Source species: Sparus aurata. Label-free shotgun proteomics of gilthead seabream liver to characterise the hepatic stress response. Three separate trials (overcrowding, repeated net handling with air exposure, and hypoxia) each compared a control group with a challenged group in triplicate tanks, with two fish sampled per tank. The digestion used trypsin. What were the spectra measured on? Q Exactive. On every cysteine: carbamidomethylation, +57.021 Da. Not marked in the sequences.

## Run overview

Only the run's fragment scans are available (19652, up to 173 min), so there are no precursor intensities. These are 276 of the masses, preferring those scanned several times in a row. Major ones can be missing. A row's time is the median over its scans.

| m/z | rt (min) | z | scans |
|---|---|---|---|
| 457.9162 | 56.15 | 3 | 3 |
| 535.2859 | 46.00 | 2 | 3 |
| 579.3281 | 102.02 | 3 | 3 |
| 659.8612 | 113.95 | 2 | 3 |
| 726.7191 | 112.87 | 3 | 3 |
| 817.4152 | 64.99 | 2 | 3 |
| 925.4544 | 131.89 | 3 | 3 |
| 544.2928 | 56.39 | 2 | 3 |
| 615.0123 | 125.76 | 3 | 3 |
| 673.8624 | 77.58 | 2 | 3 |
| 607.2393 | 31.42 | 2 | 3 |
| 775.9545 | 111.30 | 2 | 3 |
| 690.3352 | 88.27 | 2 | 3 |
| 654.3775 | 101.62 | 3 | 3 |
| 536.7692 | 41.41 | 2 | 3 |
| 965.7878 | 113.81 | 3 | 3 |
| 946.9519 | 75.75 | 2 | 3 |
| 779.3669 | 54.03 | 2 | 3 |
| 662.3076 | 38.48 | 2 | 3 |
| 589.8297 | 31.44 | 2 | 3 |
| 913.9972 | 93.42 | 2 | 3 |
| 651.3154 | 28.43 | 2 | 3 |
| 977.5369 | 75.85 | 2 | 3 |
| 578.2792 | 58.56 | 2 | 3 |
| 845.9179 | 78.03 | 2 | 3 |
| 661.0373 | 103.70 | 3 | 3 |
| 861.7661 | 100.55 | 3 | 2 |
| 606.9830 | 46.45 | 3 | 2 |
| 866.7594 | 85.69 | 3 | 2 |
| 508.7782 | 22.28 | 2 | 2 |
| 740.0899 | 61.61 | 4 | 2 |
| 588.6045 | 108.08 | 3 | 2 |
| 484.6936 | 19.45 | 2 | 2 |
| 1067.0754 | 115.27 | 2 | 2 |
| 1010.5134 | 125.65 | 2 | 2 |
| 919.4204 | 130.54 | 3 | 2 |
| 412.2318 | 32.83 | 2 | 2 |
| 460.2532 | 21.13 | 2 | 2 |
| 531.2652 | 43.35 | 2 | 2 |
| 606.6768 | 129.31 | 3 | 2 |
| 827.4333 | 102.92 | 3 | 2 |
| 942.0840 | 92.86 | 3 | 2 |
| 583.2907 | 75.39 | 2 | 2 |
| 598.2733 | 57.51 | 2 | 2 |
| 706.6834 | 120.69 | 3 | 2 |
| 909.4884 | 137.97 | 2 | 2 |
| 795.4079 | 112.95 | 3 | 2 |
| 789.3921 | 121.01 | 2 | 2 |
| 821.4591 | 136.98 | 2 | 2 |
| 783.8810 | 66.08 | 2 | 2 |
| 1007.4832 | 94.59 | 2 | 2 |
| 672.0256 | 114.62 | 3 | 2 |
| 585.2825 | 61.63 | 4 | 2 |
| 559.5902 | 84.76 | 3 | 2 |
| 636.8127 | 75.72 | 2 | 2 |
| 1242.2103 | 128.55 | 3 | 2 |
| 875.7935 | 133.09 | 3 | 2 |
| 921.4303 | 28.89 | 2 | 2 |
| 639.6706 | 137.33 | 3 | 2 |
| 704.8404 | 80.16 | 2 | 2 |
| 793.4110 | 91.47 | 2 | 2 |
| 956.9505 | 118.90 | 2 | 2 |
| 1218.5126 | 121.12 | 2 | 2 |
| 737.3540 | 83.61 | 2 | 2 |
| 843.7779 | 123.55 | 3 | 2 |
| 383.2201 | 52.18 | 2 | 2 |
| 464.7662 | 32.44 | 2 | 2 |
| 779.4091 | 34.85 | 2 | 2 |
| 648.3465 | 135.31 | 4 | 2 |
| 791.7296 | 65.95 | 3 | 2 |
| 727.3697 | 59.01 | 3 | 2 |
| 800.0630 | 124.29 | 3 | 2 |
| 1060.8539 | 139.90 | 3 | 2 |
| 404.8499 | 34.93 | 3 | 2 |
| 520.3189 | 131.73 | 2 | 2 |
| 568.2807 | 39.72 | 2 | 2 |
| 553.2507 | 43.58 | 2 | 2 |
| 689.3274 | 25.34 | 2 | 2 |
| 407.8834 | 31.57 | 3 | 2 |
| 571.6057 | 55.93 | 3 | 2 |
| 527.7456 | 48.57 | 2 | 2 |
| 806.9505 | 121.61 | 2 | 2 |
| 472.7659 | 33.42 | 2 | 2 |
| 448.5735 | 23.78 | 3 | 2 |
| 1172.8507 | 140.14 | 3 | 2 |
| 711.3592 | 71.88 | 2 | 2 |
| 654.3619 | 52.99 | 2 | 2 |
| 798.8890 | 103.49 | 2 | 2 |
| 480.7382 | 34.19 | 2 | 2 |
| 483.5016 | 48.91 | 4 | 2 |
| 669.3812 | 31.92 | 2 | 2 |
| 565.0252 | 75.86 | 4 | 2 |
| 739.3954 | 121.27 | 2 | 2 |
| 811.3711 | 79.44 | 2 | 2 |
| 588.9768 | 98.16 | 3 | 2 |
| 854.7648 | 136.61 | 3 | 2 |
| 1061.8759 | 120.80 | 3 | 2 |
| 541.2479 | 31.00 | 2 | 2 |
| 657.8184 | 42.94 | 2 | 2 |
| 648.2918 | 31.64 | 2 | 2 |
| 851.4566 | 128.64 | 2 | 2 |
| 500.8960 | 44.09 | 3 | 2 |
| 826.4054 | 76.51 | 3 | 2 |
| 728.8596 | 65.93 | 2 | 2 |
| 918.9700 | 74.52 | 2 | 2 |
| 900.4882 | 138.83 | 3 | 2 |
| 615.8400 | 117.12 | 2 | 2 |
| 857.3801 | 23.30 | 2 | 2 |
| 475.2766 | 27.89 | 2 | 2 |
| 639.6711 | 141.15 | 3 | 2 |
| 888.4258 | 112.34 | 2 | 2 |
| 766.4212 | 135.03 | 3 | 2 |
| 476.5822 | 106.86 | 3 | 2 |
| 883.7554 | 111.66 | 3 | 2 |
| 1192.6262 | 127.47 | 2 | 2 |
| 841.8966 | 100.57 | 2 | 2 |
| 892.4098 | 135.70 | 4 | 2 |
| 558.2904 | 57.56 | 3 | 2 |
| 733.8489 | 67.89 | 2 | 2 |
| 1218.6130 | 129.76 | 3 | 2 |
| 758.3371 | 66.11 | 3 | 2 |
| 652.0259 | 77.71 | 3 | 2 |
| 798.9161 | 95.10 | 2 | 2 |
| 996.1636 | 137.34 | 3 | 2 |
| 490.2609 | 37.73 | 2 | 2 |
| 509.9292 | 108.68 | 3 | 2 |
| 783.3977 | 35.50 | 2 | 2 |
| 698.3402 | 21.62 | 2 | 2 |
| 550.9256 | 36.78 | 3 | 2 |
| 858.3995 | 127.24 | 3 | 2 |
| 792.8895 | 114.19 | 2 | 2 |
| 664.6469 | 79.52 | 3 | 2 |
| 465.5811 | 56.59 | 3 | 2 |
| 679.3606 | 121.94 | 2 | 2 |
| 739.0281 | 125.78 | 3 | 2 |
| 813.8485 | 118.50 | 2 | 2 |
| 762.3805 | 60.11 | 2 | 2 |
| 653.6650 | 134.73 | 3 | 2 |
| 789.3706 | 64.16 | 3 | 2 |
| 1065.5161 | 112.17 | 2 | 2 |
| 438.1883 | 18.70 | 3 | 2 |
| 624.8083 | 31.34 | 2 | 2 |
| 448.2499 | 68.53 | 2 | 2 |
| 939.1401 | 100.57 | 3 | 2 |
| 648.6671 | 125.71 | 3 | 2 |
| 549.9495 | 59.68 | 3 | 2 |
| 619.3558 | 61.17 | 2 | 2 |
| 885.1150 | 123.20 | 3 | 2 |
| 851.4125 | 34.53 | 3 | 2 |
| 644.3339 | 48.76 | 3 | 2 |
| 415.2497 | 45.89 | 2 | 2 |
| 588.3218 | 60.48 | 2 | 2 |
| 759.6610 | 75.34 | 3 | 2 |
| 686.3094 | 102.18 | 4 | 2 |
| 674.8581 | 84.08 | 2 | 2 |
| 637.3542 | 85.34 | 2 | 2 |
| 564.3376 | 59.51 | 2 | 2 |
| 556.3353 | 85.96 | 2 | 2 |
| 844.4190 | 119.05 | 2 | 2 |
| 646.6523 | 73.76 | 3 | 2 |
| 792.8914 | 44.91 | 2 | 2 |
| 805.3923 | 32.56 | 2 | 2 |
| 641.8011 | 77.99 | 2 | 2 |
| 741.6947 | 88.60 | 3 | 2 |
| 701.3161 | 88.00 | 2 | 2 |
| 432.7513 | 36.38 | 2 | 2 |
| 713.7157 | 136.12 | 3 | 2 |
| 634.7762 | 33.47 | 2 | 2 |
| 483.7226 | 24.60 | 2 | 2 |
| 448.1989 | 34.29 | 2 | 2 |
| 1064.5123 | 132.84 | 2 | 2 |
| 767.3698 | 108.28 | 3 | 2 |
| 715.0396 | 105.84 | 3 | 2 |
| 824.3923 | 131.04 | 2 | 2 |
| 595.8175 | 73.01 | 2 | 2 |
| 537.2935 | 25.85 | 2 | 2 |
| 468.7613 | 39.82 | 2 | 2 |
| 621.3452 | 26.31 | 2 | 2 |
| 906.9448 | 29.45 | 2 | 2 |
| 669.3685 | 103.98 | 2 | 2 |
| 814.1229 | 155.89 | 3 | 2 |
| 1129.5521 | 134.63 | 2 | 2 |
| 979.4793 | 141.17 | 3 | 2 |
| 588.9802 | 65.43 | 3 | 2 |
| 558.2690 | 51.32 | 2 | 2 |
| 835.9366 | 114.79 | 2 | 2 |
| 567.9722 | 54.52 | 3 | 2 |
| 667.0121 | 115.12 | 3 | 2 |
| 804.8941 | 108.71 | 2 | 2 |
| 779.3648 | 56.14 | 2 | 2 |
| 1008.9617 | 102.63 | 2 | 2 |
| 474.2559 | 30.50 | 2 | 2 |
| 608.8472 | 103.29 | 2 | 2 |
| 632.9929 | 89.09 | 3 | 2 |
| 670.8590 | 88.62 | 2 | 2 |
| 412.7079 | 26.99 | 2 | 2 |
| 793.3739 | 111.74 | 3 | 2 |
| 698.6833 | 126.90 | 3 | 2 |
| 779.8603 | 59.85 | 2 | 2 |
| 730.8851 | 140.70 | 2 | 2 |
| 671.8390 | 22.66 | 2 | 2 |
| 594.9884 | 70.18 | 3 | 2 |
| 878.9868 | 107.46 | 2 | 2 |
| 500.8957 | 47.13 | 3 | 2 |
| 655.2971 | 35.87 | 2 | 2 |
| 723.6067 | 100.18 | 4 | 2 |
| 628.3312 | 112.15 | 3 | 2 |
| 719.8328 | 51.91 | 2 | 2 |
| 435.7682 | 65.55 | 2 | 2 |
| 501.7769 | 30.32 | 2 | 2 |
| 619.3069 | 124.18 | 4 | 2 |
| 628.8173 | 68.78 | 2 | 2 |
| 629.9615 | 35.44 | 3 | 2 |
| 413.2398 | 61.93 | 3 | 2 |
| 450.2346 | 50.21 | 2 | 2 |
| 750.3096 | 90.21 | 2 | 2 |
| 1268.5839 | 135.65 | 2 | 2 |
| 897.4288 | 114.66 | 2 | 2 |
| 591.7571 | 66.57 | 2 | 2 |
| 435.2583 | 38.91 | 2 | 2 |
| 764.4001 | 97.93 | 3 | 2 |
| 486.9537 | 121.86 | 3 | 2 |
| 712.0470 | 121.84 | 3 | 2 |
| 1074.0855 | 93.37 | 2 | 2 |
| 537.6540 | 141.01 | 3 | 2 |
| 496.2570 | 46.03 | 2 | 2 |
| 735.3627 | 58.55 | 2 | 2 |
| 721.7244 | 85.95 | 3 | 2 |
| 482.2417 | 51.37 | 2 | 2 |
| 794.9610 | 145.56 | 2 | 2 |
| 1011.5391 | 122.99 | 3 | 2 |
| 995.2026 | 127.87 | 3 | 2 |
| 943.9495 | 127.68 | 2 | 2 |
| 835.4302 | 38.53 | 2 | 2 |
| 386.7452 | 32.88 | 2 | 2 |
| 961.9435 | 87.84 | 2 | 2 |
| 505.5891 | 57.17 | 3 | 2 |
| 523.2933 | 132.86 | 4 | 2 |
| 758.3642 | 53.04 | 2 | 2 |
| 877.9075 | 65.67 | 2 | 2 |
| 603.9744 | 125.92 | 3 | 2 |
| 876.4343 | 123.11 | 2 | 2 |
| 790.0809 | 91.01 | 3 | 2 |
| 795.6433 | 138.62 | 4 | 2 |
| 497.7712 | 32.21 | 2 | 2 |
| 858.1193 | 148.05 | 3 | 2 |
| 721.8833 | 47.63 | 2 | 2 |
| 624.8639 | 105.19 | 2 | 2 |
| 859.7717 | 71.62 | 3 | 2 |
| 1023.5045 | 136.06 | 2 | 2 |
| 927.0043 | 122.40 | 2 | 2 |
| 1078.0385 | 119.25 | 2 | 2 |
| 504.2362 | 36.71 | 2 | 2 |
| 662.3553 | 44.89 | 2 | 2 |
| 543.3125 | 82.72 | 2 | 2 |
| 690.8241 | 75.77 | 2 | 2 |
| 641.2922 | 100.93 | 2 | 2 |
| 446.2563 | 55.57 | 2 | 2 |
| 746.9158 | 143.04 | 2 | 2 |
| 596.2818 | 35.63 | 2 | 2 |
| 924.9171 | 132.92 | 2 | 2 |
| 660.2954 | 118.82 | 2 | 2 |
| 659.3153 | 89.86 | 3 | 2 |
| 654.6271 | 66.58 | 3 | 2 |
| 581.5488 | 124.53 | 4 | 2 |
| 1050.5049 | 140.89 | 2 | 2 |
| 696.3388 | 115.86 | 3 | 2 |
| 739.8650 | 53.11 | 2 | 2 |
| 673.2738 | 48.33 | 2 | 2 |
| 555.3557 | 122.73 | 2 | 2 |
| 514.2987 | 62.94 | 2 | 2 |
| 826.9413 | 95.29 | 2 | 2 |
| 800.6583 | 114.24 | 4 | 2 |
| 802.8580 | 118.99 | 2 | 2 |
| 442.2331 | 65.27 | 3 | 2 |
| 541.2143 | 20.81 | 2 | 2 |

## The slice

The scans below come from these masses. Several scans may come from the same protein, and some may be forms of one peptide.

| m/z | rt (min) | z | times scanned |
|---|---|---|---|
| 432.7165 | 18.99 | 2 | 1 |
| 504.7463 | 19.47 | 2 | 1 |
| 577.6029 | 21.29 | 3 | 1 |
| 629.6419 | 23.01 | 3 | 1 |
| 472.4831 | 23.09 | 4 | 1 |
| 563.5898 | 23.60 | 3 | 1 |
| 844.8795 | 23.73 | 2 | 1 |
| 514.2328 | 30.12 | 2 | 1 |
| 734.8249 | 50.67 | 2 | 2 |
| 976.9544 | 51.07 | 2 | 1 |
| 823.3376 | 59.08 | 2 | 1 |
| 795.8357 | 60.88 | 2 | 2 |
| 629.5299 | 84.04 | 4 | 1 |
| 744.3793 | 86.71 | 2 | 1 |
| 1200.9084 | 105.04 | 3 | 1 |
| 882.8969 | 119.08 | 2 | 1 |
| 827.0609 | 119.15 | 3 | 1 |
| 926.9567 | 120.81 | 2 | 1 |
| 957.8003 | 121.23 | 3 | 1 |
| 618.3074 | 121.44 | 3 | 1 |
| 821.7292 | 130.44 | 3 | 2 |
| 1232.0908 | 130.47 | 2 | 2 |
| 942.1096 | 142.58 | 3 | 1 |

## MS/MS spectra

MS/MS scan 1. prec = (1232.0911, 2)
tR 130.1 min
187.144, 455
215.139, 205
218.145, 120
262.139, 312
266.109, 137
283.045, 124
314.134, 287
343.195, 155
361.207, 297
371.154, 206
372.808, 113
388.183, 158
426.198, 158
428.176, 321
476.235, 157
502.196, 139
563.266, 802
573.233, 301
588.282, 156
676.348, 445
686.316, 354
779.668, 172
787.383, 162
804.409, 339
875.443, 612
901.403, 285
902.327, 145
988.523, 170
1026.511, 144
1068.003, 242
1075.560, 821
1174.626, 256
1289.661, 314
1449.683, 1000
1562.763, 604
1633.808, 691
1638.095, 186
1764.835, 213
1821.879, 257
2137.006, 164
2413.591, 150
What it could be:
1) TINPTDGMAICDVSLAQISDVDK	almost certain, 99%
Matched peaks:
187.144, 455 [a2]
215.139, 205 [b2]
218.145, 120 [unassigned]
262.139, 312 [y2]
266.109, 137 [unassigned]
283.045, 124 [unassigned]
314.134, 287 [internal-PTD]
343.195, 155 [y3-H2O]
361.207, 297 [y3]
371.154, 206 [internal-PTDG]
372.808, 113 [unassigned]
388.183, 158 [unassigned]
426.198, 158 [unassigned]
428.176, 321 [internal-NPTD]
476.235, 157 [y4]
502.196, 139 [internal-PTDGM]
563.266, 802 [y5]
573.233, 301 [internal-PTDGMA]
588.282, 156 [unassigned]
676.348, 445 [y6]
686.316, 354 [unassigned]
779.668, 172 [unassigned]
787.383, 162 [y7-NH3]
804.409, 339 [y7]
875.443, 612 [y8]
901.403, 285 [b9]
902.327, 145 [unassigned]
988.523, 170 [y9]
1026.511, 144 [unassigned]
1068.003, 242 [y20^2]
1075.560, 821 [y10]
1174.626, 256 [y11]
1289.661, 314 [y12]
1449.683, 1000 [y13]
1562.763, 604 [y14]
1633.808, 691 [y15]
1638.095, 186 [unassigned]
1764.835, 213 [y16]
1821.879, 257 [y17]
2137.006, 164 [unassigned]
2413.591, 150 [unassigned]

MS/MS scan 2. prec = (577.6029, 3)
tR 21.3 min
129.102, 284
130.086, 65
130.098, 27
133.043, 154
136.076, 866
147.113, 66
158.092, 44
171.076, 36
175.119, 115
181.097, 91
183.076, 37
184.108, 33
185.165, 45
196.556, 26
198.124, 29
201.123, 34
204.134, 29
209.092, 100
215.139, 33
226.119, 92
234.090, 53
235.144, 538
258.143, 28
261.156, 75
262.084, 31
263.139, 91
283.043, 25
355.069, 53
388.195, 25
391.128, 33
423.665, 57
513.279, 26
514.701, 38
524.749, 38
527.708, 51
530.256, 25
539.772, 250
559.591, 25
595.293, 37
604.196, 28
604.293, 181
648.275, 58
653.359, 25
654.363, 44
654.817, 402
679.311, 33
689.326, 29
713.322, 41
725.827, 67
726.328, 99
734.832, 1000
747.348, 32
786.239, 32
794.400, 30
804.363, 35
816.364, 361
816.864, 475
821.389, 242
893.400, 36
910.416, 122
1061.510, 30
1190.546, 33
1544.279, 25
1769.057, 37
What it could be:
1) VYCTETRPYNQGSR	almost certain, 99%
Matched peaks:
129.102, 284 [unassigned]
130.086, 65 [unassigned]
130.098, 27 [unassigned]
133.043, 154 [imm(C(cam))]
136.076, 866 [imm(Y)]
147.113, 66 [unassigned]
158.092, 44 [y1-NH3]
171.076, 36 [unassigned]
175.119, 115 [y1]
181.097, 91 [unassigned]
183.076, 37 [unassigned]
184.108, 33 [unassigned]
185.165, 45 [unassigned]
196.556, 26 [unassigned]
198.124, 29 [unassigned]
201.123, 34 [unassigned]
204.134, 29 [unassigned]
209.092, 100 [unassigned]
215.139, 33 [unassigned]
226.119, 92 [unassigned]
234.090, 53 [internal-CT-CO]
235.144, 538 [a2]
258.143, 28 [unassigned]
261.156, 75 [unassigned]
262.084, 31 [internal-CT]
263.139, 91 [b2]
283.043, 25 [unassigned]
355.069, 53 [unassigned]
388.195, 25 [unassigned]
391.128, 33 [internal-CTE]
423.665, 57 [unassigned]
513.279, 26 [unassigned]
514.701, 38 [unassigned]
524.749, 38 [unassigned]
527.708, 51 [unassigned]
530.256, 25 [unassigned]
539.772, 250 [y9^2]
559.591, 25 [unassigned]
595.293, 37 [y10-H2O^2]
604.196, 28 [unassigned]
604.293, 181 [y10^2]
648.275, 58 [unassigned]
653.359, 25 [unassigned]
654.363, 44 [unassigned]
654.817, 402 [y11^2]
679.311, 33 [unassigned]
689.326, 29 [unassigned]
713.322, 41 [unassigned]
725.827, 67 [y12-H2O^2]
726.328, 99 [b12-H2O^2]
734.832, 1000 [y12^2]
747.348, 32 [unassigned]
786.239, 32 [unassigned]
794.400, 30 [unassigned]
804.363, 35 [y7-NH3]
816.364, 361 [y13^2]
816.864, 475 [y13^2 iso1]
821.389, 242 [y7]
893.400, 36 [unassigned]
910.416, 122 [unassigned]
1061.510, 30 [y9-NH3]
1190.546, 33 [y10-NH3]
1544.279, 25 [unassigned]
1769.057, 37 [unassigned]

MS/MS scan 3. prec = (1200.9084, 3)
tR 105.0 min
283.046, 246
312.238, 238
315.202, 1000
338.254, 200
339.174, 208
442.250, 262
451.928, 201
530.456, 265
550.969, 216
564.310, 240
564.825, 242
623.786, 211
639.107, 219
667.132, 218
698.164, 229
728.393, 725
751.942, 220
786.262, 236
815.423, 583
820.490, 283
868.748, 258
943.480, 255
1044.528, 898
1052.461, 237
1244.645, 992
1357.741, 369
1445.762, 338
What it could be:
1) QLGLSDGEHDLTSDDGSTLSQSLSLTQSPQSTPAK	about even, 60%
2) something unlisted	about even, 40%
Matched peaks:
283.046, 246 [unassigned]
312.238, 238 [unassigned]
315.202, 1000 [y3]
338.254, 200 [unassigned]
339.174, 208 [unassigned]
442.250, 262 [unassigned]
451.928, 201 [unassigned]
530.456, 265 [unassigned]
550.969, 216 [unassigned]
564.310, 240 [unassigned]
564.825, 242 [unassigned]
623.786, 211 [unassigned]
639.107, 219 [unassigned]
667.132, 218 [unassigned]
698.164, 229 [unassigned]
728.393, 725 [y7]
751.942, 220 [unassigned]
786.262, 236 [unassigned]
815.423, 583 [y8]
820.490, 283 [unassigned]
868.748, 258 [unassigned]
943.480, 255 [y9]
1044.528, 898 [y10]
1052.461, 237 [b10]
1244.645, 992 [y12]
1357.741, 369 [unassigned]
1445.762, 338 [unassigned]

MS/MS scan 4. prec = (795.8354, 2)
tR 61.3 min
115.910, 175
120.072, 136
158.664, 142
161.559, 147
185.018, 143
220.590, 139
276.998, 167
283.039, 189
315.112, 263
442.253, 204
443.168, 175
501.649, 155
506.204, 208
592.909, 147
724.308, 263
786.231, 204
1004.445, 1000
What it could be: no reliable match

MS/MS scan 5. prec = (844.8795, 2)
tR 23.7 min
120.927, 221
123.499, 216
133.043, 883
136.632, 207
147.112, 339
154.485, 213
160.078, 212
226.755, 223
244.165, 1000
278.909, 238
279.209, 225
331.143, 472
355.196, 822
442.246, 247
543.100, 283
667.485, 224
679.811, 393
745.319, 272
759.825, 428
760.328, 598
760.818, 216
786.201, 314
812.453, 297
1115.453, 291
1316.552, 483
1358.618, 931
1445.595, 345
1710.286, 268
What it could be:
1) VACPMQTRPCDEPK	highly likely, 90%
Matched peaks:
120.927, 221 [unassigned]
123.499, 216 [unassigned]
133.043, 883 [imm(C(cam))]
136.632, 207 [unassigned]
147.112, 339 [y1]
154.485, 213 [unassigned]
160.078, 212 [unassigned]
226.755, 223 [unassigned]
244.165, 1000 [y2]
278.909, 238 [unassigned]
279.209, 225 [unassigned]
331.143, 472 [b3]
355.196, 822 [y3-H2O]
442.246, 247 [unassigned]
543.100, 283 [unassigned]
667.485, 224 [unassigned]
679.811, 393 [y11^2]
745.319, 272 [y6]
759.825, 428 [y12^2]
760.328, 598 [y12^2 iso1]
760.818, 216 [unassigned]
786.201, 314 [unassigned]
812.453, 297 [unassigned]
1115.453, 291 [unassigned]
1316.552, 483 [b11]
1358.618, 931 [y11]
1445.595, 345 [b12]
1710.286, 268 [unassigned]

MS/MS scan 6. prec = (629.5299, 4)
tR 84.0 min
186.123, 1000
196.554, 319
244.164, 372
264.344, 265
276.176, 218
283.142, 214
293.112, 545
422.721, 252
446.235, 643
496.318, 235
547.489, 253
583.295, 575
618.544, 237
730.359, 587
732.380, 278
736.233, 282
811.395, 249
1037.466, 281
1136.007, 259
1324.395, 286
What it could be:
1) NVEDGLNKFDGSDSCFFHSSPR	about even, 60%
2) something unlisted	about even, 40%
Matched peaks:
186.123, 1000 [a2]
196.554, 319 [unassigned]
244.164, 372 [unassigned]
264.344, 265 [unassigned]
276.176, 218 [unassigned]
283.142, 214 [y5-H2O^2]
293.112, 545 [unassigned]
422.721, 252 [unassigned]
446.235, 643 [y4]
496.318, 235 [unassigned]
547.489, 253 [unassigned]
583.295, 575 [y5]
618.544, 237 [unassigned]
730.359, 587 [y6]
732.380, 278 [unassigned]
736.233, 282 [unassigned]
811.395, 249 [unassigned]
1037.466, 281 [y8]
1136.007, 259 [unassigned]
1324.395, 286 [unassigned]

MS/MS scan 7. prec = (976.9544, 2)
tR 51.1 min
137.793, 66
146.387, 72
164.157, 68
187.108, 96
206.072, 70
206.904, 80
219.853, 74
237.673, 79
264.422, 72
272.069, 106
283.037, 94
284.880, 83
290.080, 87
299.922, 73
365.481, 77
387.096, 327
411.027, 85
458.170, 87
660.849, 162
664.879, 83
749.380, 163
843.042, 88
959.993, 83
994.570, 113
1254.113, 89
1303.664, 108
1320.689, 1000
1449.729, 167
What it could be:
1) ECDVEPNDTVNTIYKR	highly likely, 90%
Matched peaks:
137.793, 66 [unassigned]
146.387, 72 [unassigned]
164.157, 68 [unassigned]
187.108, 96 [unassigned]
206.072, 70 [unassigned]
206.904, 80 [unassigned]
219.853, 74 [unassigned]
237.673, 79 [unassigned]
264.422, 72 [unassigned]
272.069, 106 [b2-H2O]
283.037, 94 [unassigned]
284.880, 83 [unassigned]
290.080, 87 [b2]
299.922, 73 [unassigned]
365.481, 77 [unassigned]
387.096, 327 [b3-H2O]
411.027, 85 [unassigned]
458.170, 87 [unassigned]
660.849, 162 [y11^2]
664.879, 83 [unassigned]
749.380, 163 [unassigned]
843.042, 88 [unassigned]
959.993, 83 [unassigned]
994.570, 113 [y8]
1254.113, 89 [unassigned]
1303.664, 108 [y11-NH3]
1320.689, 1000 [y11]
1449.729, 167 [y12]

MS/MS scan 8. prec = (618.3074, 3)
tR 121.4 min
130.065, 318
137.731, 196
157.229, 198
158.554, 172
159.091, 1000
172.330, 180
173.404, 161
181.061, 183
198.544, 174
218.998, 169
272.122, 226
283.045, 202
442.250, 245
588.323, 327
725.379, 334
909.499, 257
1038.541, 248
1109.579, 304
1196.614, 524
What it could be:
1) IDWNQSAEALHNWIR	highly likely, 90%
Matched peaks:
130.065, 318 [unassigned]
137.731, 196 [unassigned]
157.229, 198 [unassigned]
158.554, 172 [unassigned]
159.091, 1000 [imm(W)]
172.330, 180 [unassigned]
173.404, 161 [unassigned]
181.061, 183 [unassigned]
198.544, 174 [unassigned]
218.998, 169 [unassigned]
272.122, 226 [internal-AEA]
283.045, 202 [unassigned]
442.250, 245 [unassigned]
588.323, 327 [y4]
725.379, 334 [y5]
909.499, 257 [y7]
1038.541, 248 [y8]
1109.579, 304 [y9]
1196.614, 524 [y10]

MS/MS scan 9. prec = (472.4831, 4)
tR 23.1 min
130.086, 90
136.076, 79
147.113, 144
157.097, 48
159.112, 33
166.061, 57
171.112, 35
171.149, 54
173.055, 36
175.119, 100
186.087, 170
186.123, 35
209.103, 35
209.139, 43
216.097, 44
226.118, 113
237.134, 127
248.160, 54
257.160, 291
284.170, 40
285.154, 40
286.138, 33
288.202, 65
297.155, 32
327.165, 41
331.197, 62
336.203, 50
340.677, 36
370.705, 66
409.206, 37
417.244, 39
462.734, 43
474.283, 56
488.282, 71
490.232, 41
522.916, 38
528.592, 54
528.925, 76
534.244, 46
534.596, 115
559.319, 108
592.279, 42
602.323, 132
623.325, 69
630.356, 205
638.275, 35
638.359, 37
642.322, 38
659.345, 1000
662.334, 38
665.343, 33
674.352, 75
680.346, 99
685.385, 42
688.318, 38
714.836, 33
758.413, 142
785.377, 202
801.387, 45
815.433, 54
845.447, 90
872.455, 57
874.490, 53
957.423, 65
What it could be:
1) IGDPLDRSTDHGPQNHK	highly likely, 90%
Matched peaks:
130.086, 90 [y1-NH3]
136.076, 79 [unassigned]
147.113, 144 [y1]
157.097, 48 [unassigned]
159.112, 33 [unassigned]
166.061, 57 [unassigned]
171.112, 35 [b2]
171.149, 54 [unassigned]
173.055, 36 [unassigned]
175.119, 100 [unassigned]
186.087, 170 [unassigned]
186.123, 35 [unassigned]
209.103, 35 [unassigned]
209.139, 43 [unassigned]
216.097, 44 [unassigned]
226.118, 113 [unassigned]
237.134, 127 [unassigned]
248.160, 54 [unassigned]
257.160, 291 [unassigned]
284.170, 40 [y2]
285.154, 40 [unassigned]
286.138, 33 [b3]
288.202, 65 [unassigned]
297.155, 32 [unassigned]
327.165, 41 [unassigned]
331.197, 62 [unassigned]
336.203, 50 [unassigned]
340.677, 36 [y6^2]
370.705, 66 [unassigned]
409.206, 37 [y7^2]
417.244, 39 [unassigned]
462.734, 43 [unassigned]
474.283, 56 [unassigned]
488.282, 71 [unassigned]
490.232, 41 [unassigned]
522.916, 38 [unassigned]
528.592, 54 [unassigned]
528.925, 76 [unassigned]
534.244, 46 [unassigned]
534.596, 115 [y14^3]
559.319, 108 [unassigned]
592.279, 42 [unassigned]
602.323, 132 [unassigned]
623.325, 69 [y5]
630.356, 205 [unassigned]
638.275, 35 [unassigned]
638.359, 37 [unassigned]
642.322, 38 [unassigned]
659.345, 1000 [unassigned]
662.334, 38 [unassigned]
665.343, 33 [unassigned]
674.352, 75 [unassigned]
680.346, 99 [y6]
685.385, 42 [unassigned]
688.318, 38 [unassigned]
714.836, 33 [unassigned]
758.413, 142 [unassigned]
785.377, 202 [unassigned]
801.387, 45 [y14^2]
815.433, 54 [unassigned]
845.447, 90 [unassigned]
872.455, 57 [unassigned]
874.490, 53 [unassigned]
957.423, 65 [unassigned]

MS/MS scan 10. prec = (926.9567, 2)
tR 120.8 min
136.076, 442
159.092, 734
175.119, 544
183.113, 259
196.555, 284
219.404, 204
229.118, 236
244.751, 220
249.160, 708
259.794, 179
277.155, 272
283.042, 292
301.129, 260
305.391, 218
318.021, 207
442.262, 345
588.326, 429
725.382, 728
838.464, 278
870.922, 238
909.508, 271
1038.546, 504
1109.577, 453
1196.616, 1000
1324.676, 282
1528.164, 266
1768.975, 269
The same neutral mass as scan 8, in a different charge state. Recurring here: scan 8's y4, y5, y7, y8, y9 and y10.
What it could be:
1) IDWNQSAEALHNWIR	almost certain, 99%
Matched peaks:
136.076, 442 [unassigned]
159.092, 734 [imm(W)]
175.119, 544 [y1]
183.113, 259 [unassigned]
196.555, 284 [unassigned]
219.404, 204 [unassigned]
229.118, 236 [b2]
244.751, 220 [unassigned]
249.160, 708 [unassigned]
259.794, 179 [unassigned]
277.155, 272 [unassigned]
283.042, 292 [unassigned]
301.129, 260 [internal-WN]
305.391, 218 [unassigned]
318.021, 207 [unassigned]
442.262, 345 [unassigned]
588.326, 429 [y4]
725.382, 728 [y5]
838.464, 278 [y6]
870.922, 238 [unassigned]
909.508, 271 [y7]
1038.546, 504 [y8]
1109.577, 453 [y9]
1196.616, 1000 [y10]
1324.676, 282 [y11]
1528.164, 266 [unassigned]
1768.975, 269 [unassigned]

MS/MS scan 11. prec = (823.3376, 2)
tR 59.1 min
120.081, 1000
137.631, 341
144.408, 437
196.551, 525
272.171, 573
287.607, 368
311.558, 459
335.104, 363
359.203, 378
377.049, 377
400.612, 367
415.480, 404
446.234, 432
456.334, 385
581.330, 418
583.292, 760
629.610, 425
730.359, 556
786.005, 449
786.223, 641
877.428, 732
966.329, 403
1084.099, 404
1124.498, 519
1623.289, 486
What it could be:
1) FDGSDSCFFHSSPR	almost certain, 99%
Matched peaks:
120.081, 1000 [imm(F)]
137.631, 341 [unassigned]
144.408, 437 [unassigned]
196.551, 525 [unassigned]
272.171, 573 [y2]
287.607, 368 [unassigned]
311.558, 459 [unassigned]
335.104, 363 [unassigned]
359.203, 378 [y3]
377.049, 377 [unassigned]
400.612, 367 [unassigned]
415.480, 404 [unassigned]
446.234, 432 [y4]
456.334, 385 [unassigned]
581.330, 418 [unassigned]
583.292, 760 [y5]
629.610, 425 [unassigned]
730.359, 556 [y6]
786.005, 449 [unassigned]
786.223, 641 [unassigned]
877.428, 732 [y7]
966.329, 403 [unassigned]
1084.099, 404 [unassigned]
1124.498, 519 [y9]
1623.289, 486 [unassigned]

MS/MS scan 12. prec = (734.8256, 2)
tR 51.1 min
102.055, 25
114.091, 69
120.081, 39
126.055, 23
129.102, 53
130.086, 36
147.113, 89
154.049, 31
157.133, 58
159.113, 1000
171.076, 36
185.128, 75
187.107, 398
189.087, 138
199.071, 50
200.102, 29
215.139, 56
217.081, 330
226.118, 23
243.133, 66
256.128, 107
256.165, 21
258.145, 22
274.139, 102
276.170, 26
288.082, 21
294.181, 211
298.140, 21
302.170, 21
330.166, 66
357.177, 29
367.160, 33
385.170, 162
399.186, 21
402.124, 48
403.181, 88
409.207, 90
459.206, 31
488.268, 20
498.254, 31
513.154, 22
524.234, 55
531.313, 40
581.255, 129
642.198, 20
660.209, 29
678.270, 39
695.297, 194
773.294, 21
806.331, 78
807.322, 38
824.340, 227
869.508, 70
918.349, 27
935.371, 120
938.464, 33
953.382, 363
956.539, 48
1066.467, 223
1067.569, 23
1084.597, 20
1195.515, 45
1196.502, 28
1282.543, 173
What it could be:
1) SVSEIEENGDDFK	almost certain, 99%
Matched peaks:
102.055, 25 [imm(E)]
114.091, 69 [unassigned]
120.081, 39 [imm(F)]
126.055, 23 [unassigned]
129.102, 53 [y1-H2O]
130.086, 36 [y1-NH3]
147.113, 89 [y1]
154.049, 31 [unassigned]
157.133, 58 [unassigned]
159.113, 1000 [a2]
171.076, 36 [unassigned]
185.128, 75 [unassigned]
187.107, 398 [b2]
189.087, 138 [internal-SE-CO]
199.071, 50 [internal-SE-H2O]
200.102, 29 [unassigned]
215.139, 56 [internal-EI-CO]
217.081, 330 [internal-SE]
226.118, 23 [unassigned]
243.133, 66 [internal-EI]
256.128, 107 [b3-H2O]
256.165, 21 [unassigned]
258.145, 22 [unassigned]
274.139, 102 [b3]
276.170, 26 [y2-H2O]
288.082, 21 [internal-GDD]
294.181, 211 [y2]
298.140, 21 [unassigned]
302.170, 21 [unassigned]
330.166, 66 [internal-SEI]
357.177, 29 [unassigned]
367.160, 33 [unassigned]
385.170, 162 [b4-H2O]
399.186, 21 [unassigned]
402.124, 48 [internal-NGDD]
403.181, 88 [b4]
409.207, 90 [y3]
459.206, 31 [internal-SEIE]
488.268, 20 [unassigned]
498.254, 31 [b5-H2O]
513.154, 22 [unassigned]
524.234, 55 [y4]
531.313, 40 [unassigned]
581.255, 129 [y5]
642.198, 20 [unassigned]
660.209, 29 [unassigned]
678.270, 39 [y6-NH3]
695.297, 194 [y6]
773.294, 21 [unassigned]
806.331, 78 [y7-H2O]
807.322, 38 [unassigned]
824.340, 227 [y7]
869.508, 70 [unassigned]
918.349, 27 [unassigned]
935.371, 120 [y8-H2O]
938.464, 33 [unassigned]
953.382, 363 [y8]
956.539, 48 [unassigned]
1066.467, 223 [y9]
1067.569, 23 [unassigned]
1084.597, 20 [unassigned]
1195.515, 45 [y10]
1196.502, 28 [unassigned]
1282.543, 173 [y11]

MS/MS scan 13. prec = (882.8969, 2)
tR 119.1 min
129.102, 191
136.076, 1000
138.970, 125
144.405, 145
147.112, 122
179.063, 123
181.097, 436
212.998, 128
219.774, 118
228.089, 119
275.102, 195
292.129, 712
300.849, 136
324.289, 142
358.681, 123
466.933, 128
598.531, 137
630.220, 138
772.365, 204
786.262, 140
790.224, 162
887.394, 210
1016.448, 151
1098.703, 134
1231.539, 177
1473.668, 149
What it could be:
1) YQLESQEN[Deamidated]FEAFMK	highly likely, 90%
Matched peaks:
129.102, 191 [y1-H2O]
136.076, 1000 [imm(Y)]
138.970, 125 [unassigned]
144.405, 145 [unassigned]
147.112, 122 [y1]
179.063, 123 [unassigned]
181.097, 436 [unassigned]
212.998, 128 [unassigned]
219.774, 118 [unassigned]
228.089, 119 [unassigned]
275.102, 195 [b2-NH3]
292.129, 712 [b2]
300.849, 136 [unassigned]
324.289, 142 [unassigned]
358.681, 123 [unassigned]
466.933, 128 [unassigned]
598.531, 137 [unassigned]
630.220, 138 [unassigned]
772.365, 204 [y6]
786.262, 140 [unassigned]
790.224, 162 [unassigned]
887.394, 210 [y7]
1016.448, 151 [y8]
1098.703, 134 [unassigned]
1231.539, 177 [y10]
1473.668, 149 [y12]

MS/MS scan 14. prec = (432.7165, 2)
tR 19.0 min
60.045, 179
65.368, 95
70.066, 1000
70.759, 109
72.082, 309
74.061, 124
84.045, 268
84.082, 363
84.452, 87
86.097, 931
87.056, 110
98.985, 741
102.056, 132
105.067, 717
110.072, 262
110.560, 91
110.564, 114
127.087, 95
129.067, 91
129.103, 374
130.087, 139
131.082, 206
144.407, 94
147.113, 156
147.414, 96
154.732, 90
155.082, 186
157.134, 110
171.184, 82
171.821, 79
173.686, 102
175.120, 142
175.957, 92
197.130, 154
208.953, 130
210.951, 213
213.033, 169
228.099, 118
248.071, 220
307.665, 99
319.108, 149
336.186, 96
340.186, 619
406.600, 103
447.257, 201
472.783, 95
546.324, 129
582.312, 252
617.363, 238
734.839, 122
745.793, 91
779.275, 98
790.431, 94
What it could be:
1) SCAVSNVK	almost certain, 98%
Matched peaks:
60.045, 179 [a1]
65.368, 95 [unassigned]
70.066, 1000 [unassigned]
70.759, 109 [unassigned]
72.082, 309 [imm(V)]
74.061, 124 [unassigned]
84.045, 268 [unassigned]
84.082, 363 [imm(K-NH3)]
84.452, 87 [unassigned]
86.097, 931 [unassigned]
87.056, 110 [imm(N)]
98.985, 741 [unassigned]
102.056, 132 [unassigned]
105.067, 717 [unassigned]
110.072, 262 [unassigned]
110.560, 91 [unassigned]
110.564, 114 [unassigned]
127.087, 95 [unassigned]
129.067, 91 [unassigned]
129.103, 374 [y1-H2O]
130.087, 139 [y1-NH3]
131.082, 206 [unassigned]
144.407, 94 [unassigned]
147.113, 156 [y1]
147.414, 96 [unassigned]
154.732, 90 [unassigned]
155.082, 186 [unassigned]
157.134, 110 [unassigned]
171.184, 82 [unassigned]
171.821, 79 [unassigned]
173.686, 102 [unassigned]
175.120, 142 [unassigned]
175.957, 92 [unassigned]
197.130, 154 [unassigned]
208.953, 130 [unassigned]
210.951, 213 [unassigned]
213.033, 169 [unassigned]
228.099, 118 [unassigned]
248.071, 220 [b2]
307.665, 99 [unassigned]
319.108, 149 [b3]
336.186, 96 [unassigned]
340.186, 619 [unassigned]
406.600, 103 [unassigned]
447.257, 201 [y4]
472.783, 95 [unassigned]
546.324, 129 [y5]
582.312, 252 [unassigned]
617.363, 238 [y6]
734.839, 122 [unassigned]
745.793, 91 [unassigned]
779.275, 98 [unassigned]
790.431, 94 [unassigned]

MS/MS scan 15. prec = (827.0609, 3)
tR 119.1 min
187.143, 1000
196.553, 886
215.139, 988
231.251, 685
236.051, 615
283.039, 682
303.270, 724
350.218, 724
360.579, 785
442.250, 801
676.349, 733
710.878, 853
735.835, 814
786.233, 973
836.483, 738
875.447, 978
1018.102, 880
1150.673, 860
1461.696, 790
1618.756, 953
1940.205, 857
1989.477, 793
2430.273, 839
Relative to scan 1, the neutral mass is about 15.99 Da heavier. Recurring here: scan 1's b2, y6 and y8.
What it could be:
1) TINPTDGM[Oxidation]AICDVSLAQISDVDK	about even, 60%
2) something unlisted	about even, 40%
Matched peaks:
187.143, 1000 [a2]
196.553, 886 [unassigned]
215.139, 988 [b2]
231.251, 685 [unassigned]
236.051, 615 [unassigned]
283.039, 682 [unassigned]
303.270, 724 [unassigned]
350.218, 724 [unassigned]
360.579, 785 [unassigned]
442.250, 801 [unassigned]
676.349, 733 [y6]
710.878, 853 [unassigned]
735.835, 814 [unassigned]
786.233, 973 [unassigned]
836.483, 738 [unassigned]
875.447, 978 [y8]
1018.102, 880 [unassigned]
1150.673, 860 [unassigned]
1461.696, 790 [unassigned]
1618.756, 953 [unassigned]
1940.205, 857 [unassigned]
1989.477, 793 [unassigned]
2430.273, 839 [unassigned]

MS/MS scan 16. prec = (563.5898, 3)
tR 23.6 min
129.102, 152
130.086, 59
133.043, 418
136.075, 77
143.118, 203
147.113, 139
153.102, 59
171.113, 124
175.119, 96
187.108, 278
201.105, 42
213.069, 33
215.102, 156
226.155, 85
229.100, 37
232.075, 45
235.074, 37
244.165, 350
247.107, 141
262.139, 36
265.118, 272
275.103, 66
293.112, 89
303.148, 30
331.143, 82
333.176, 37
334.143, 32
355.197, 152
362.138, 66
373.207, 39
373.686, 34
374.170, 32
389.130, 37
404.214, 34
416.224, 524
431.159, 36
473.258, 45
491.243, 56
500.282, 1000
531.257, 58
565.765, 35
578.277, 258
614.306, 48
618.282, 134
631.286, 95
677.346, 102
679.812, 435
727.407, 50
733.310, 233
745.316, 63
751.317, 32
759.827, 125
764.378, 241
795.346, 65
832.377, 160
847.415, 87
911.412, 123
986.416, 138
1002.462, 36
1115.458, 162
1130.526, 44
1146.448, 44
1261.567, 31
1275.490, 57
The same neutral mass as scan 5, at another charge and at about the same time. The peaks in common include scan 5's b3, y1, y2, y6, y11^2 and y12^2.
What it could be:
1) VACPMQTRPCDEPK	almost certain, 99%
Matched peaks:
129.102, 152 [y1-H2O]
130.086, 59 [y1-NH3]
133.043, 418 [imm(C(cam))]
136.075, 77 [unassigned]
143.118, 203 [a2]
147.113, 139 [y1]
153.102, 59 [b2-H2O]
171.113, 124 [b2]
175.119, 96 [unassigned]
187.108, 278 [y3^2]
201.105, 42 [unassigned]
213.069, 33 [unassigned]
215.102, 156 [unassigned]
226.155, 85 [y2-H2O]
229.100, 37 [unassigned]
232.075, 45 [unassigned]
235.074, 37 [unassigned]
244.165, 350 [y2]
247.107, 141 [unassigned]
262.139, 36 [unassigned]
265.118, 272 [unassigned]
275.103, 66 [unassigned]
293.112, 89 [unassigned]
303.148, 30 [a3]
331.143, 82 [b3]
333.176, 37 [unassigned]
334.143, 32 [unassigned]
355.197, 152 [y3-H2O]
362.138, 66 [unassigned]
373.207, 39 [y3]
373.686, 34 [unassigned]
374.170, 32 [unassigned]
389.130, 37 [internal-CPM]
404.214, 34 [unassigned]
416.224, 524 [unassigned]
431.159, 36 [unassigned]
473.258, 45 [unassigned]
491.243, 56 [unassigned]
500.282, 1000 [unassigned]
531.257, 58 [unassigned]
565.765, 35 [y9^2]
578.277, 258 [unassigned]
614.306, 48 [internal-PMQTR]
618.282, 134 [unassigned]
631.286, 95 [y10^2]
677.346, 102 [unassigned]
679.812, 435 [y11^2]
727.407, 50 [unassigned]
733.310, 233 [unassigned]
745.316, 63 [y6]
751.317, 32 [y12-NH3^2]
759.827, 125 [y12^2]
764.378, 241 [unassigned]
795.346, 65 [y13^2]
832.377, 160 [unassigned]
847.415, 87 [unassigned]
911.412, 123 [unassigned]
986.416, 138 [unassigned]
1002.462, 36 [y8]
1115.458, 162 [unassigned]
1130.526, 44 [y9]
1146.448, 44 [unassigned]
1261.567, 31 [y10]
1275.490, 57 [unassigned]
Likely co-fragmented peptide: DVM[Oxidation]SVSSAADK (2+), giving b2 215.102, y2 262.139, y3 333.176, b3 362.138, y4 404.214, y5 491.243, y6 578.277, y7 677.346, y8 764.378, y9 911.412

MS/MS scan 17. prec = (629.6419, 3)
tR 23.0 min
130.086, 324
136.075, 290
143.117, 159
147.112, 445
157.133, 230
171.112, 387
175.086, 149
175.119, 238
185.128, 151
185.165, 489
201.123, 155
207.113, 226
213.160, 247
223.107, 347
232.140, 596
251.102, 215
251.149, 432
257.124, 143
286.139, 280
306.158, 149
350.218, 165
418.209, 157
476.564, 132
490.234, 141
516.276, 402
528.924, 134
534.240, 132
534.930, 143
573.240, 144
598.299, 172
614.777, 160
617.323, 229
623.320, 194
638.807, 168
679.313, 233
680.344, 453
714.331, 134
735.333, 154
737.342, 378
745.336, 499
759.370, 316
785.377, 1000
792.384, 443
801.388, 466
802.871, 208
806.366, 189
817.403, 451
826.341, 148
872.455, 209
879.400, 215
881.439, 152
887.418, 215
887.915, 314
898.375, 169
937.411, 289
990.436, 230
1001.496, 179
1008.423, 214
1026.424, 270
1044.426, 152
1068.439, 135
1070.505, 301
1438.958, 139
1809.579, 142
Same neutral mass as scan 9, in a different charge state and at about the same time. Shared peaks include that scan's b2, b3, y1, y5, y6 and y14^2.
What it could be:
1) IGDPLDRSTDHGPQNHK	almost certain, 99%
Matched peaks:
130.086, 324 [y1-NH3]
136.075, 290 [unassigned]
143.117, 159 [a2]
147.112, 445 [y1]
157.133, 230 [unassigned]
171.112, 387 [b2]
175.086, 149 [unassigned]
175.119, 238 [unassigned]
185.128, 151 [unassigned]
185.165, 489 [unassigned]
201.123, 155 [unassigned]
207.113, 226 [unassigned]
213.160, 247 [unassigned]
223.107, 347 [unassigned]
232.140, 596 [unassigned]
251.102, 215 [unassigned]
251.149, 432 [unassigned]
257.124, 143 [unassigned]
286.139, 280 [b3]
306.158, 149 [unassigned]
350.218, 165 [unassigned]
418.209, 157 [unassigned]
476.564, 132 [unassigned]
490.234, 141 [unassigned]
516.276, 402 [unassigned]
528.924, 134 [unassigned]
534.240, 132 [unassigned]
534.930, 143 [unassigned]
573.240, 144 [unassigned]
598.299, 172 [unassigned]
614.777, 160 [unassigned]
617.323, 229 [unassigned]
623.320, 194 [y5]
638.807, 168 [y11^2]
679.313, 233 [unassigned]
680.344, 453 [y6]
714.331, 134 [unassigned]
735.333, 154 [unassigned]
737.342, 378 [unassigned]
745.336, 499 [unassigned]
759.370, 316 [unassigned]
785.377, 1000 [unassigned]
792.384, 443 [y14-H2O^2]
801.388, 466 [y14^2]
802.871, 208 [unassigned]
806.366, 189 [unassigned]
817.403, 451 [y7]
826.341, 148 [unassigned]
872.455, 209 [unassigned]
879.400, 215 [unassigned]
881.439, 152 [unassigned]
887.418, 215 [y16^2]
887.915, 314 [y16^2 iso1]
898.375, 169 [unassigned]
937.411, 289 [unassigned]
990.436, 230 [unassigned]
1001.496, 179 [unassigned]
1008.423, 214 [unassigned]
1026.424, 270 [unassigned]
1044.426, 152 [unassigned]
1068.439, 135 [unassigned]
1070.505, 301 [b10]
1438.958, 139 [unassigned]
1809.579, 142 [unassigned]

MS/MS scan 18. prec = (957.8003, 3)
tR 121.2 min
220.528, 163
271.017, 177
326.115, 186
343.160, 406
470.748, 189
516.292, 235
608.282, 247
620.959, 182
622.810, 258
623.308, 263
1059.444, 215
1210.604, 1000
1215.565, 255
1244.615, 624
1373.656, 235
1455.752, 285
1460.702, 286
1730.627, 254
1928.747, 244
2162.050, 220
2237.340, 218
What it could be:
1) RPYVPTEDEQMAPLPPNPFSELSEK	about even, 60%
2) something unlisted	about even, 40%
Matched peaks:
220.528, 163 [unassigned]
271.017, 177 [unassigned]
326.115, 186 [unassigned]
343.160, 406 [unassigned]
470.748, 189 [unassigned]
516.292, 235 [b4]
608.282, 247 [b10^2]
620.959, 182 [unassigned]
622.810, 258 [y11^2]
623.308, 263 [y11^2 iso1]
1059.444, 215 [unassigned]
1210.604, 1000 [unassigned]
1215.565, 255 [b10]
1244.615, 624 [y11]
1373.656, 235 [unassigned]
1455.752, 285 [unassigned]
1460.702, 286 [unassigned]
1730.627, 254 [unassigned]
1928.747, 244 [unassigned]
2162.050, 220 [b19-H2O]
2237.340, 218 [unassigned]

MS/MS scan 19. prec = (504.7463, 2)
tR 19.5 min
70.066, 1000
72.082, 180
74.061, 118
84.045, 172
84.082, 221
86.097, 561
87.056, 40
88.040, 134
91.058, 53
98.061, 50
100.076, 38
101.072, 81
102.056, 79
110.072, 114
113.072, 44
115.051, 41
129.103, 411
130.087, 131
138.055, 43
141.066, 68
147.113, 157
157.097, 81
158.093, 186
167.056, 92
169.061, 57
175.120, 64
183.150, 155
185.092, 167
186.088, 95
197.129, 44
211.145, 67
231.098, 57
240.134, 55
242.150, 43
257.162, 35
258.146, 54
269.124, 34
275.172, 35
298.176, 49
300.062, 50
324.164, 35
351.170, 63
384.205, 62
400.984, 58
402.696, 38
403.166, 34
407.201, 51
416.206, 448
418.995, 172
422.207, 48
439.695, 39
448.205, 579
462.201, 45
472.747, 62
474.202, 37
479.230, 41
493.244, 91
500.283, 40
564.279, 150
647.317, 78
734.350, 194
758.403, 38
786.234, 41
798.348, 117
What it could be:
1) LPSM[Oxidation]AAM[Oxidation]QK	almost certain, 99%
Matched peaks:
70.066, 1000 [imm(P)]
72.082, 180 [unassigned]
74.061, 118 [unassigned]
84.045, 172 [imm(Q-NH3)]
84.082, 221 [imm(K-NH3)]
86.097, 561 [imm(L/I)]
87.056, 40 [unassigned]
88.040, 134 [unassigned]
91.058, 53 [unassigned]
98.061, 50 [unassigned]
100.076, 38 [unassigned]
101.072, 81 [imm(Q)]
102.056, 79 [unassigned]
110.072, 114 [unassigned]
113.072, 44 [unassigned]
115.051, 41 [unassigned]
129.103, 411 [y1-H2O]
130.087, 131 [y1-NH3]
138.055, 43 [unassigned]
141.066, 68 [unassigned]
147.113, 157 [y1]
157.097, 81 [internal-PS-CO]
158.093, 186 [unassigned]
167.056, 92 [unassigned]
169.061, 57 [unassigned]
175.120, 64 [unassigned]
183.150, 155 [a2]
185.092, 167 [internal-PS]
186.088, 95 [unassigned]
197.129, 44 [unassigned]
211.145, 67 [b2]
231.098, 57 [unassigned]
240.134, 55 [unassigned]
242.150, 43 [unassigned]
257.162, 35 [y2-H2O]
258.146, 54 [y2-NH3]
269.124, 34 [unassigned]
275.172, 35 [y2]
298.176, 49 [b3]
300.062, 50 [unassigned]
324.164, 35 [unassigned]
351.170, 63 [unassigned]
384.205, 62 [unassigned]
400.984, 58 [unassigned]
402.696, 38 [unassigned]
403.166, 34 [internal-PSM[Oxidation]A]
407.201, 51 [unassigned]
416.206, 448 [y8-CH4SO^2]
418.995, 172 [unassigned]
422.207, 48 [y3]
439.695, 39 [y8-NH3^2]
448.205, 579 [y8^2]
462.201, 45 [unassigned]
472.747, 62 [p-CH4SO^2]
474.202, 37 [internal-PSM[Oxidation]AA]
479.230, 41 [unassigned]
493.244, 91 [y4]
500.283, 40 [y5-CH4SO]
564.279, 150 [y5]
647.317, 78 [y6-CH4SO]
734.350, 194 [y7-CH4SO]
758.403, 38 [unassigned]
786.234, 41 [unassigned]
798.348, 117 [y7]

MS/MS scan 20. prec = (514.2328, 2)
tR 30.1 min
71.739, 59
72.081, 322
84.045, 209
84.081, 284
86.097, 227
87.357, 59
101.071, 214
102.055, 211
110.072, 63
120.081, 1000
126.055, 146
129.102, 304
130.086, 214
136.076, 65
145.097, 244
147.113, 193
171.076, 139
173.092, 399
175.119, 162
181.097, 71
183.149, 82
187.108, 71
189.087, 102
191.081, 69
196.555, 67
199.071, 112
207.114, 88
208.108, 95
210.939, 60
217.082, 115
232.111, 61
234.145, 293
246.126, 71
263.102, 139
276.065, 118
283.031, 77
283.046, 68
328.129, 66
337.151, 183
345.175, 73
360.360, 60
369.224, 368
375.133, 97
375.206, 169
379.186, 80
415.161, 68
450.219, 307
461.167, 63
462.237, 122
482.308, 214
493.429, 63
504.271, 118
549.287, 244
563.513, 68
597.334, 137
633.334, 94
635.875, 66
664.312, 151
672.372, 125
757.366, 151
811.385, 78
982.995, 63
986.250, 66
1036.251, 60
What it could be:
1) ESFDVSESK	almost certain, 99%
Matched peaks:
71.739, 59 [unassigned]
72.081, 322 [imm(V)]
84.045, 209 [imm(E-H2O)]
84.081, 284 [imm(K-NH3)]
86.097, 227 [unassigned]
87.357, 59 [unassigned]
101.071, 214 [unassigned]
102.055, 211 [a1]
110.072, 63 [unassigned]
120.081, 1000 [imm(F)]
126.055, 146 [unassigned]
129.102, 304 [y1-H2O]
130.086, 214 [y1-NH3]
136.076, 65 [unassigned]
145.097, 244 [unassigned]
147.113, 193 [y1]
171.076, 139 [unassigned]
173.092, 399 [unassigned]
175.119, 162 [unassigned]
181.097, 71 [unassigned]
183.149, 82 [unassigned]
187.108, 71 [unassigned]
189.087, 102 [a2]
191.081, 69 [unassigned]
196.555, 67 [unassigned]
199.071, 112 [b2-H2O]
207.114, 88 [unassigned]
208.108, 95 [unassigned]
210.939, 60 [unassigned]
217.082, 115 [b2]
232.111, 61 [unassigned]
234.145, 293 [y2]
246.126, 71 [unassigned]
263.102, 139 [unassigned]
276.065, 118 [unassigned]
283.031, 77 [unassigned]
283.046, 68 [unassigned]
328.129, 66 [unassigned]
337.151, 183 [unassigned]
345.175, 73 [y3-H2O]
360.360, 60 [unassigned]
369.224, 368 [unassigned]
375.133, 97 [unassigned]
375.206, 169 [unassigned]
379.186, 80 [unassigned]
415.161, 68 [unassigned]
450.219, 307 [y4]
461.167, 63 [b4-H2O]
462.237, 122 [unassigned]
482.308, 214 [unassigned]
493.429, 63 [unassigned]
504.271, 118 [unassigned]
549.287, 244 [y5]
563.513, 68 [unassigned]
597.334, 137 [unassigned]
633.334, 94 [unassigned]
635.875, 66 [unassigned]
664.312, 151 [y6]
672.372, 125 [unassigned]
757.366, 151 [unassigned]
811.385, 78 [y7]
982.995, 63 [unassigned]
986.250, 66 [unassigned]
1036.251, 60 [unassigned]
Likely co-fragmented peptide: TAVCDIPPR (2+), giving b2 173.092, y1 175.119, y3 369.224, y4 482.308, y5 597.334, y6 757.366

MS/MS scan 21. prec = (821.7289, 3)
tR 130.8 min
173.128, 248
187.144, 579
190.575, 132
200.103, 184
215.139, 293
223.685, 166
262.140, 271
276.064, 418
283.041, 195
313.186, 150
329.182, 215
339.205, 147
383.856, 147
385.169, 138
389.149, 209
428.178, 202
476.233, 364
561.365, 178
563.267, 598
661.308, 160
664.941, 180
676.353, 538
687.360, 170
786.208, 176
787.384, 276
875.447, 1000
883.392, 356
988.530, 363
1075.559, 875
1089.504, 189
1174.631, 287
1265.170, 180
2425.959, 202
The same neutral mass as scan 1, at another charge. Recurring here: scan 1's y2, y4, y5, y6, y8, y9, y10 and y11.
What it could be:
1) TINPTDGMAICDVSLAQISDVDK	highly likely, 90%
Matched peaks:
173.128, 248 [unassigned]
187.144, 579 [a2]
190.575, 132 [unassigned]
200.103, 184 [internal-AQ]
215.139, 293 [b2]
223.685, 166 [unassigned]
262.140, 271 [y2]
276.064, 418 [internal-CD]
283.041, 195 [unassigned]
313.186, 150 [internal-LAQ]
329.182, 215 [b3]
339.205, 147 [unassigned]
383.856, 147 [unassigned]
385.169, 138 [unassigned]
389.149, 209 [internal-ICD]
428.178, 202 [internal-NPTD]
476.233, 364 [y4]
561.365, 178 [unassigned]
563.267, 598 [y5]
661.308, 160 [unassigned]
664.941, 180 [unassigned]
676.353, 538 [y6]
687.360, 170 [unassigned]
786.208, 176 [unassigned]
787.384, 276 [y7-NH3]
875.447, 1000 [y8]
883.392, 356 [b9-H2O]
988.530, 363 [y9]
1075.559, 875 [y10]
1089.504, 189 [unassigned]
1174.631, 287 [y11]
1265.170, 180 [unassigned]
2425.959, 202 [unassigned]

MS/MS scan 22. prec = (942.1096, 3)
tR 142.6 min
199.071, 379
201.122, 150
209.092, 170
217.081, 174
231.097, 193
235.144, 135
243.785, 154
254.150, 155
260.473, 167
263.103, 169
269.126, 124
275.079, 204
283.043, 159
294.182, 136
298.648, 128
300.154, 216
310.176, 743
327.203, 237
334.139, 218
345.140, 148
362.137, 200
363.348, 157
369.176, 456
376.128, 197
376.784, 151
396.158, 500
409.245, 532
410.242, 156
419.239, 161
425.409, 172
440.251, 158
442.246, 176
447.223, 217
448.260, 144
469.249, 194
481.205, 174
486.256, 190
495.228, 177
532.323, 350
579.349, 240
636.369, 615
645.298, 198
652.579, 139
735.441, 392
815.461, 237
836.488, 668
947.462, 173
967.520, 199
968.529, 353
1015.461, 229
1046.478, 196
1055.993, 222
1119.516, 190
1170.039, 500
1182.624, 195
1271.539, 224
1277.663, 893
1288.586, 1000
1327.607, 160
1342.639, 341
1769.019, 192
What it could be:
1) GIESVTEMVDANTICNTMTVGGIVYK and a sodium ion in place of a proton (+21.982 Da), position not fixed by the fragments	highly likely, 90%
Matched peaks:
199.071, 379 [unassigned]
201.122, 150 [unassigned]
209.092, 170 [unassigned]
217.081, 174 [unassigned]
231.097, 193 [unassigned]
235.144, 135 [unassigned]
243.785, 154 [unassigned]
254.150, 155 [unassigned]
260.473, 167 [unassigned]
263.103, 169 [unassigned]
269.126, 124 [unassigned]
275.079, 204 [unassigned]
283.043, 159 [unassigned]
294.182, 136 [unassigned]
298.648, 128 [unassigned]
300.154, 216 [b3]
310.176, 743 [y2]
327.203, 237 [internal-VGGI]
334.139, 218 [unassigned]
345.140, 148 [unassigned]
362.137, 200 [unassigned]
363.348, 157 [unassigned]
369.176, 456 [b4-H2O]
376.128, 197 [internal-CNT]
376.784, 151 [unassigned]
396.158, 500 [unassigned]
409.245, 532 [y3]
410.242, 156 [unassigned]
419.239, 161 [unassigned]
425.409, 172 [unassigned]
440.251, 158 [unassigned]
442.246, 176 [unassigned]
447.223, 217 [unassigned]
448.260, 144 [unassigned]
469.249, 194 [unassigned]
481.205, 174 [unassigned]
486.256, 190 [b5]
495.228, 177 [unassigned]
532.323, 350 [unassigned]
579.349, 240 [y5]
636.369, 615 [y6]
645.298, 198 [unassigned]
652.579, 139 [unassigned]
735.441, 392 [y7]
815.461, 237 [unassigned]
836.488, 668 [y8]
947.462, 173 [unassigned]
967.520, 199 [y9]
968.529, 353 [unassigned]
1015.461, 229 [unassigned]
1046.478, 196 [unassigned]
1055.993, 222 [unassigned]
1119.516, 190 [y20^2]
1170.039, 500 [y21^2]
1182.624, 195 [y11]
1271.539, 224 [unassigned]
1277.663, 893 [unassigned]
1288.586, 1000 [unassigned]
1327.607, 160 [y24^2]
1342.639, 341 [y12]
1769.019, 192 [unassigned]

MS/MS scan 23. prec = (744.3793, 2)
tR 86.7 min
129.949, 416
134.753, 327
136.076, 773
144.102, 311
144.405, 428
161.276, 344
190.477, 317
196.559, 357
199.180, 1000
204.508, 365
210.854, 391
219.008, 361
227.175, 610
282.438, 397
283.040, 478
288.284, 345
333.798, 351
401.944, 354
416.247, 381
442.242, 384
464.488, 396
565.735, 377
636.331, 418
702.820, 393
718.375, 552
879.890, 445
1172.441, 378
What it could be:
1) LLYNGQYFENVK	about even, 60%
2) something unlisted	about even, 40%
Matched peaks:
129.949, 416 [unassigned]
134.753, 327 [unassigned]
136.076, 773 [imm(Y)]
144.102, 311 [unassigned]
144.405, 428 [unassigned]
161.276, 344 [unassigned]
190.477, 317 [unassigned]
196.559, 357 [unassigned]
199.180, 1000 [a2]
204.508, 365 [unassigned]
210.854, 391 [unassigned]
219.008, 361 [unassigned]
227.175, 610 [b2]
282.438, 397 [unassigned]
283.040, 478 [unassigned]
288.284, 345 [unassigned]
333.798, 351 [unassigned]
401.944, 354 [unassigned]
416.247, 381 [unassigned]
442.242, 384 [unassigned]
464.488, 396 [unassigned]
565.735, 377 [unassigned]
636.331, 418 [y5]
702.820, 393 [unassigned]
718.375, 552 [unassigned]
879.890, 445 [unassigned]
1172.441, 378 [unassigned]

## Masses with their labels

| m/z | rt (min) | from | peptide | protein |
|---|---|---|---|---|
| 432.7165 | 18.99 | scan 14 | SCAVSNVK | ALDH1L1 |
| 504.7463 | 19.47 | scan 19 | LPSM[Oxidation]AAM[Oxidation]QK | Flavin-containing monooxygenase (A0A671V0K1) |
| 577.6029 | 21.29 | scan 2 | VYCTETRPYNQGSR | MRI1 |
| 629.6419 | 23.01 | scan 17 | IGDPLDRSTDHGPQNHK | ALDH1L1 |
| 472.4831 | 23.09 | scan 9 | IGDPLDRSTDHGPQNHK | ALDH1L1 |
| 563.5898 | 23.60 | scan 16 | VACPMQTRPCDEPK | Flavin-containing monooxygenase (A0A671V0K1) |
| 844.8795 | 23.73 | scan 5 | VACPMQTRPCDEPK | Flavin-containing monooxygenase (A0A671V0K1) |
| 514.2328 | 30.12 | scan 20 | ESFDVSESK | AOC3 |
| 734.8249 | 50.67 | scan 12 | SVSEIEENGDDFK | FABP1 |
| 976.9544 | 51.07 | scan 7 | ECDVEPNDTVNTIYKR | ALDH1L1 |
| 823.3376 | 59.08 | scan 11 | FDGSDSCFFHSSPR | GBE1 |
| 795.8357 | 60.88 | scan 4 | unlabelled | - |
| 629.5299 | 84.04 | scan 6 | NVEDGLNKFDGSDSCFFHSSPR (uncertain) | GBE1, if the peptide is right |
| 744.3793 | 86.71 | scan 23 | LLYNGQYFENVK (uncertain) | AOC3, if the peptide is right |
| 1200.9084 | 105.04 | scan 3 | QLGLSDGEHDLTSDDGSTLSQSLSLTQSPQSTPAK (uncertain) | ADD3, if the peptide is right |
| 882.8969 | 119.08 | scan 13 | YQLESQEN[Deamidated]FEAFMK | FABP1 |
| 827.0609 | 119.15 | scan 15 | TINPTDGM[Oxidation]AICDVSLAQISDVDK (uncertain) | ALDH1L1, if the peptide is right |
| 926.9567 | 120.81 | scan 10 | IDWNQSAEALHNWIR | ALDH1L1 |
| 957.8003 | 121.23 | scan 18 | RPYVPTEDEQMAPLPPNPFSELSEK (uncertain) | ADD3, if the peptide is right |
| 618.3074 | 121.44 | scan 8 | IDWNQSAEALHNWIR | ALDH1L1 |
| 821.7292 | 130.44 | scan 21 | TINPTDGMAICDVSLAQISDVDK | ALDH1L1 |
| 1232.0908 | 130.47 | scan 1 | TINPTDGMAICDVSLAQISDVDK | ALDH1L1 |
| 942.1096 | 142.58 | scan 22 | GIESVTEMVDANTICNTMTVGGIVYK with a sodium ion in place of a proton (+21.982 Da) (unlocalised) | FABP1 |

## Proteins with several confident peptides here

- Scans 1, 7, 8, 9, 10, 14, 17 and 21: 5 peptides of Aldehyde dehydrogenase 1 family member L1 (ALDH1L1, A0A671UEE5). These scans cover residues 171-186, 231-245, 489-511, 709-716 and 784-800 of its 950 residues. Scan 15 may belong here too.
- Scans 5, 16 and 19: 2 peptides of Flavin-containing monooxygenase (LOC115592073, A0A671V0K1). These scans cover residues 432-440 and 528-541 of its 589 residues.
- Scans 12, 13 and 22: 3 peptides of Fatty acid-binding protein, liver (FABP1, A0A671V0C2). These scans cover residues 86-99, 116-128 and 175-200 of its 206 residues.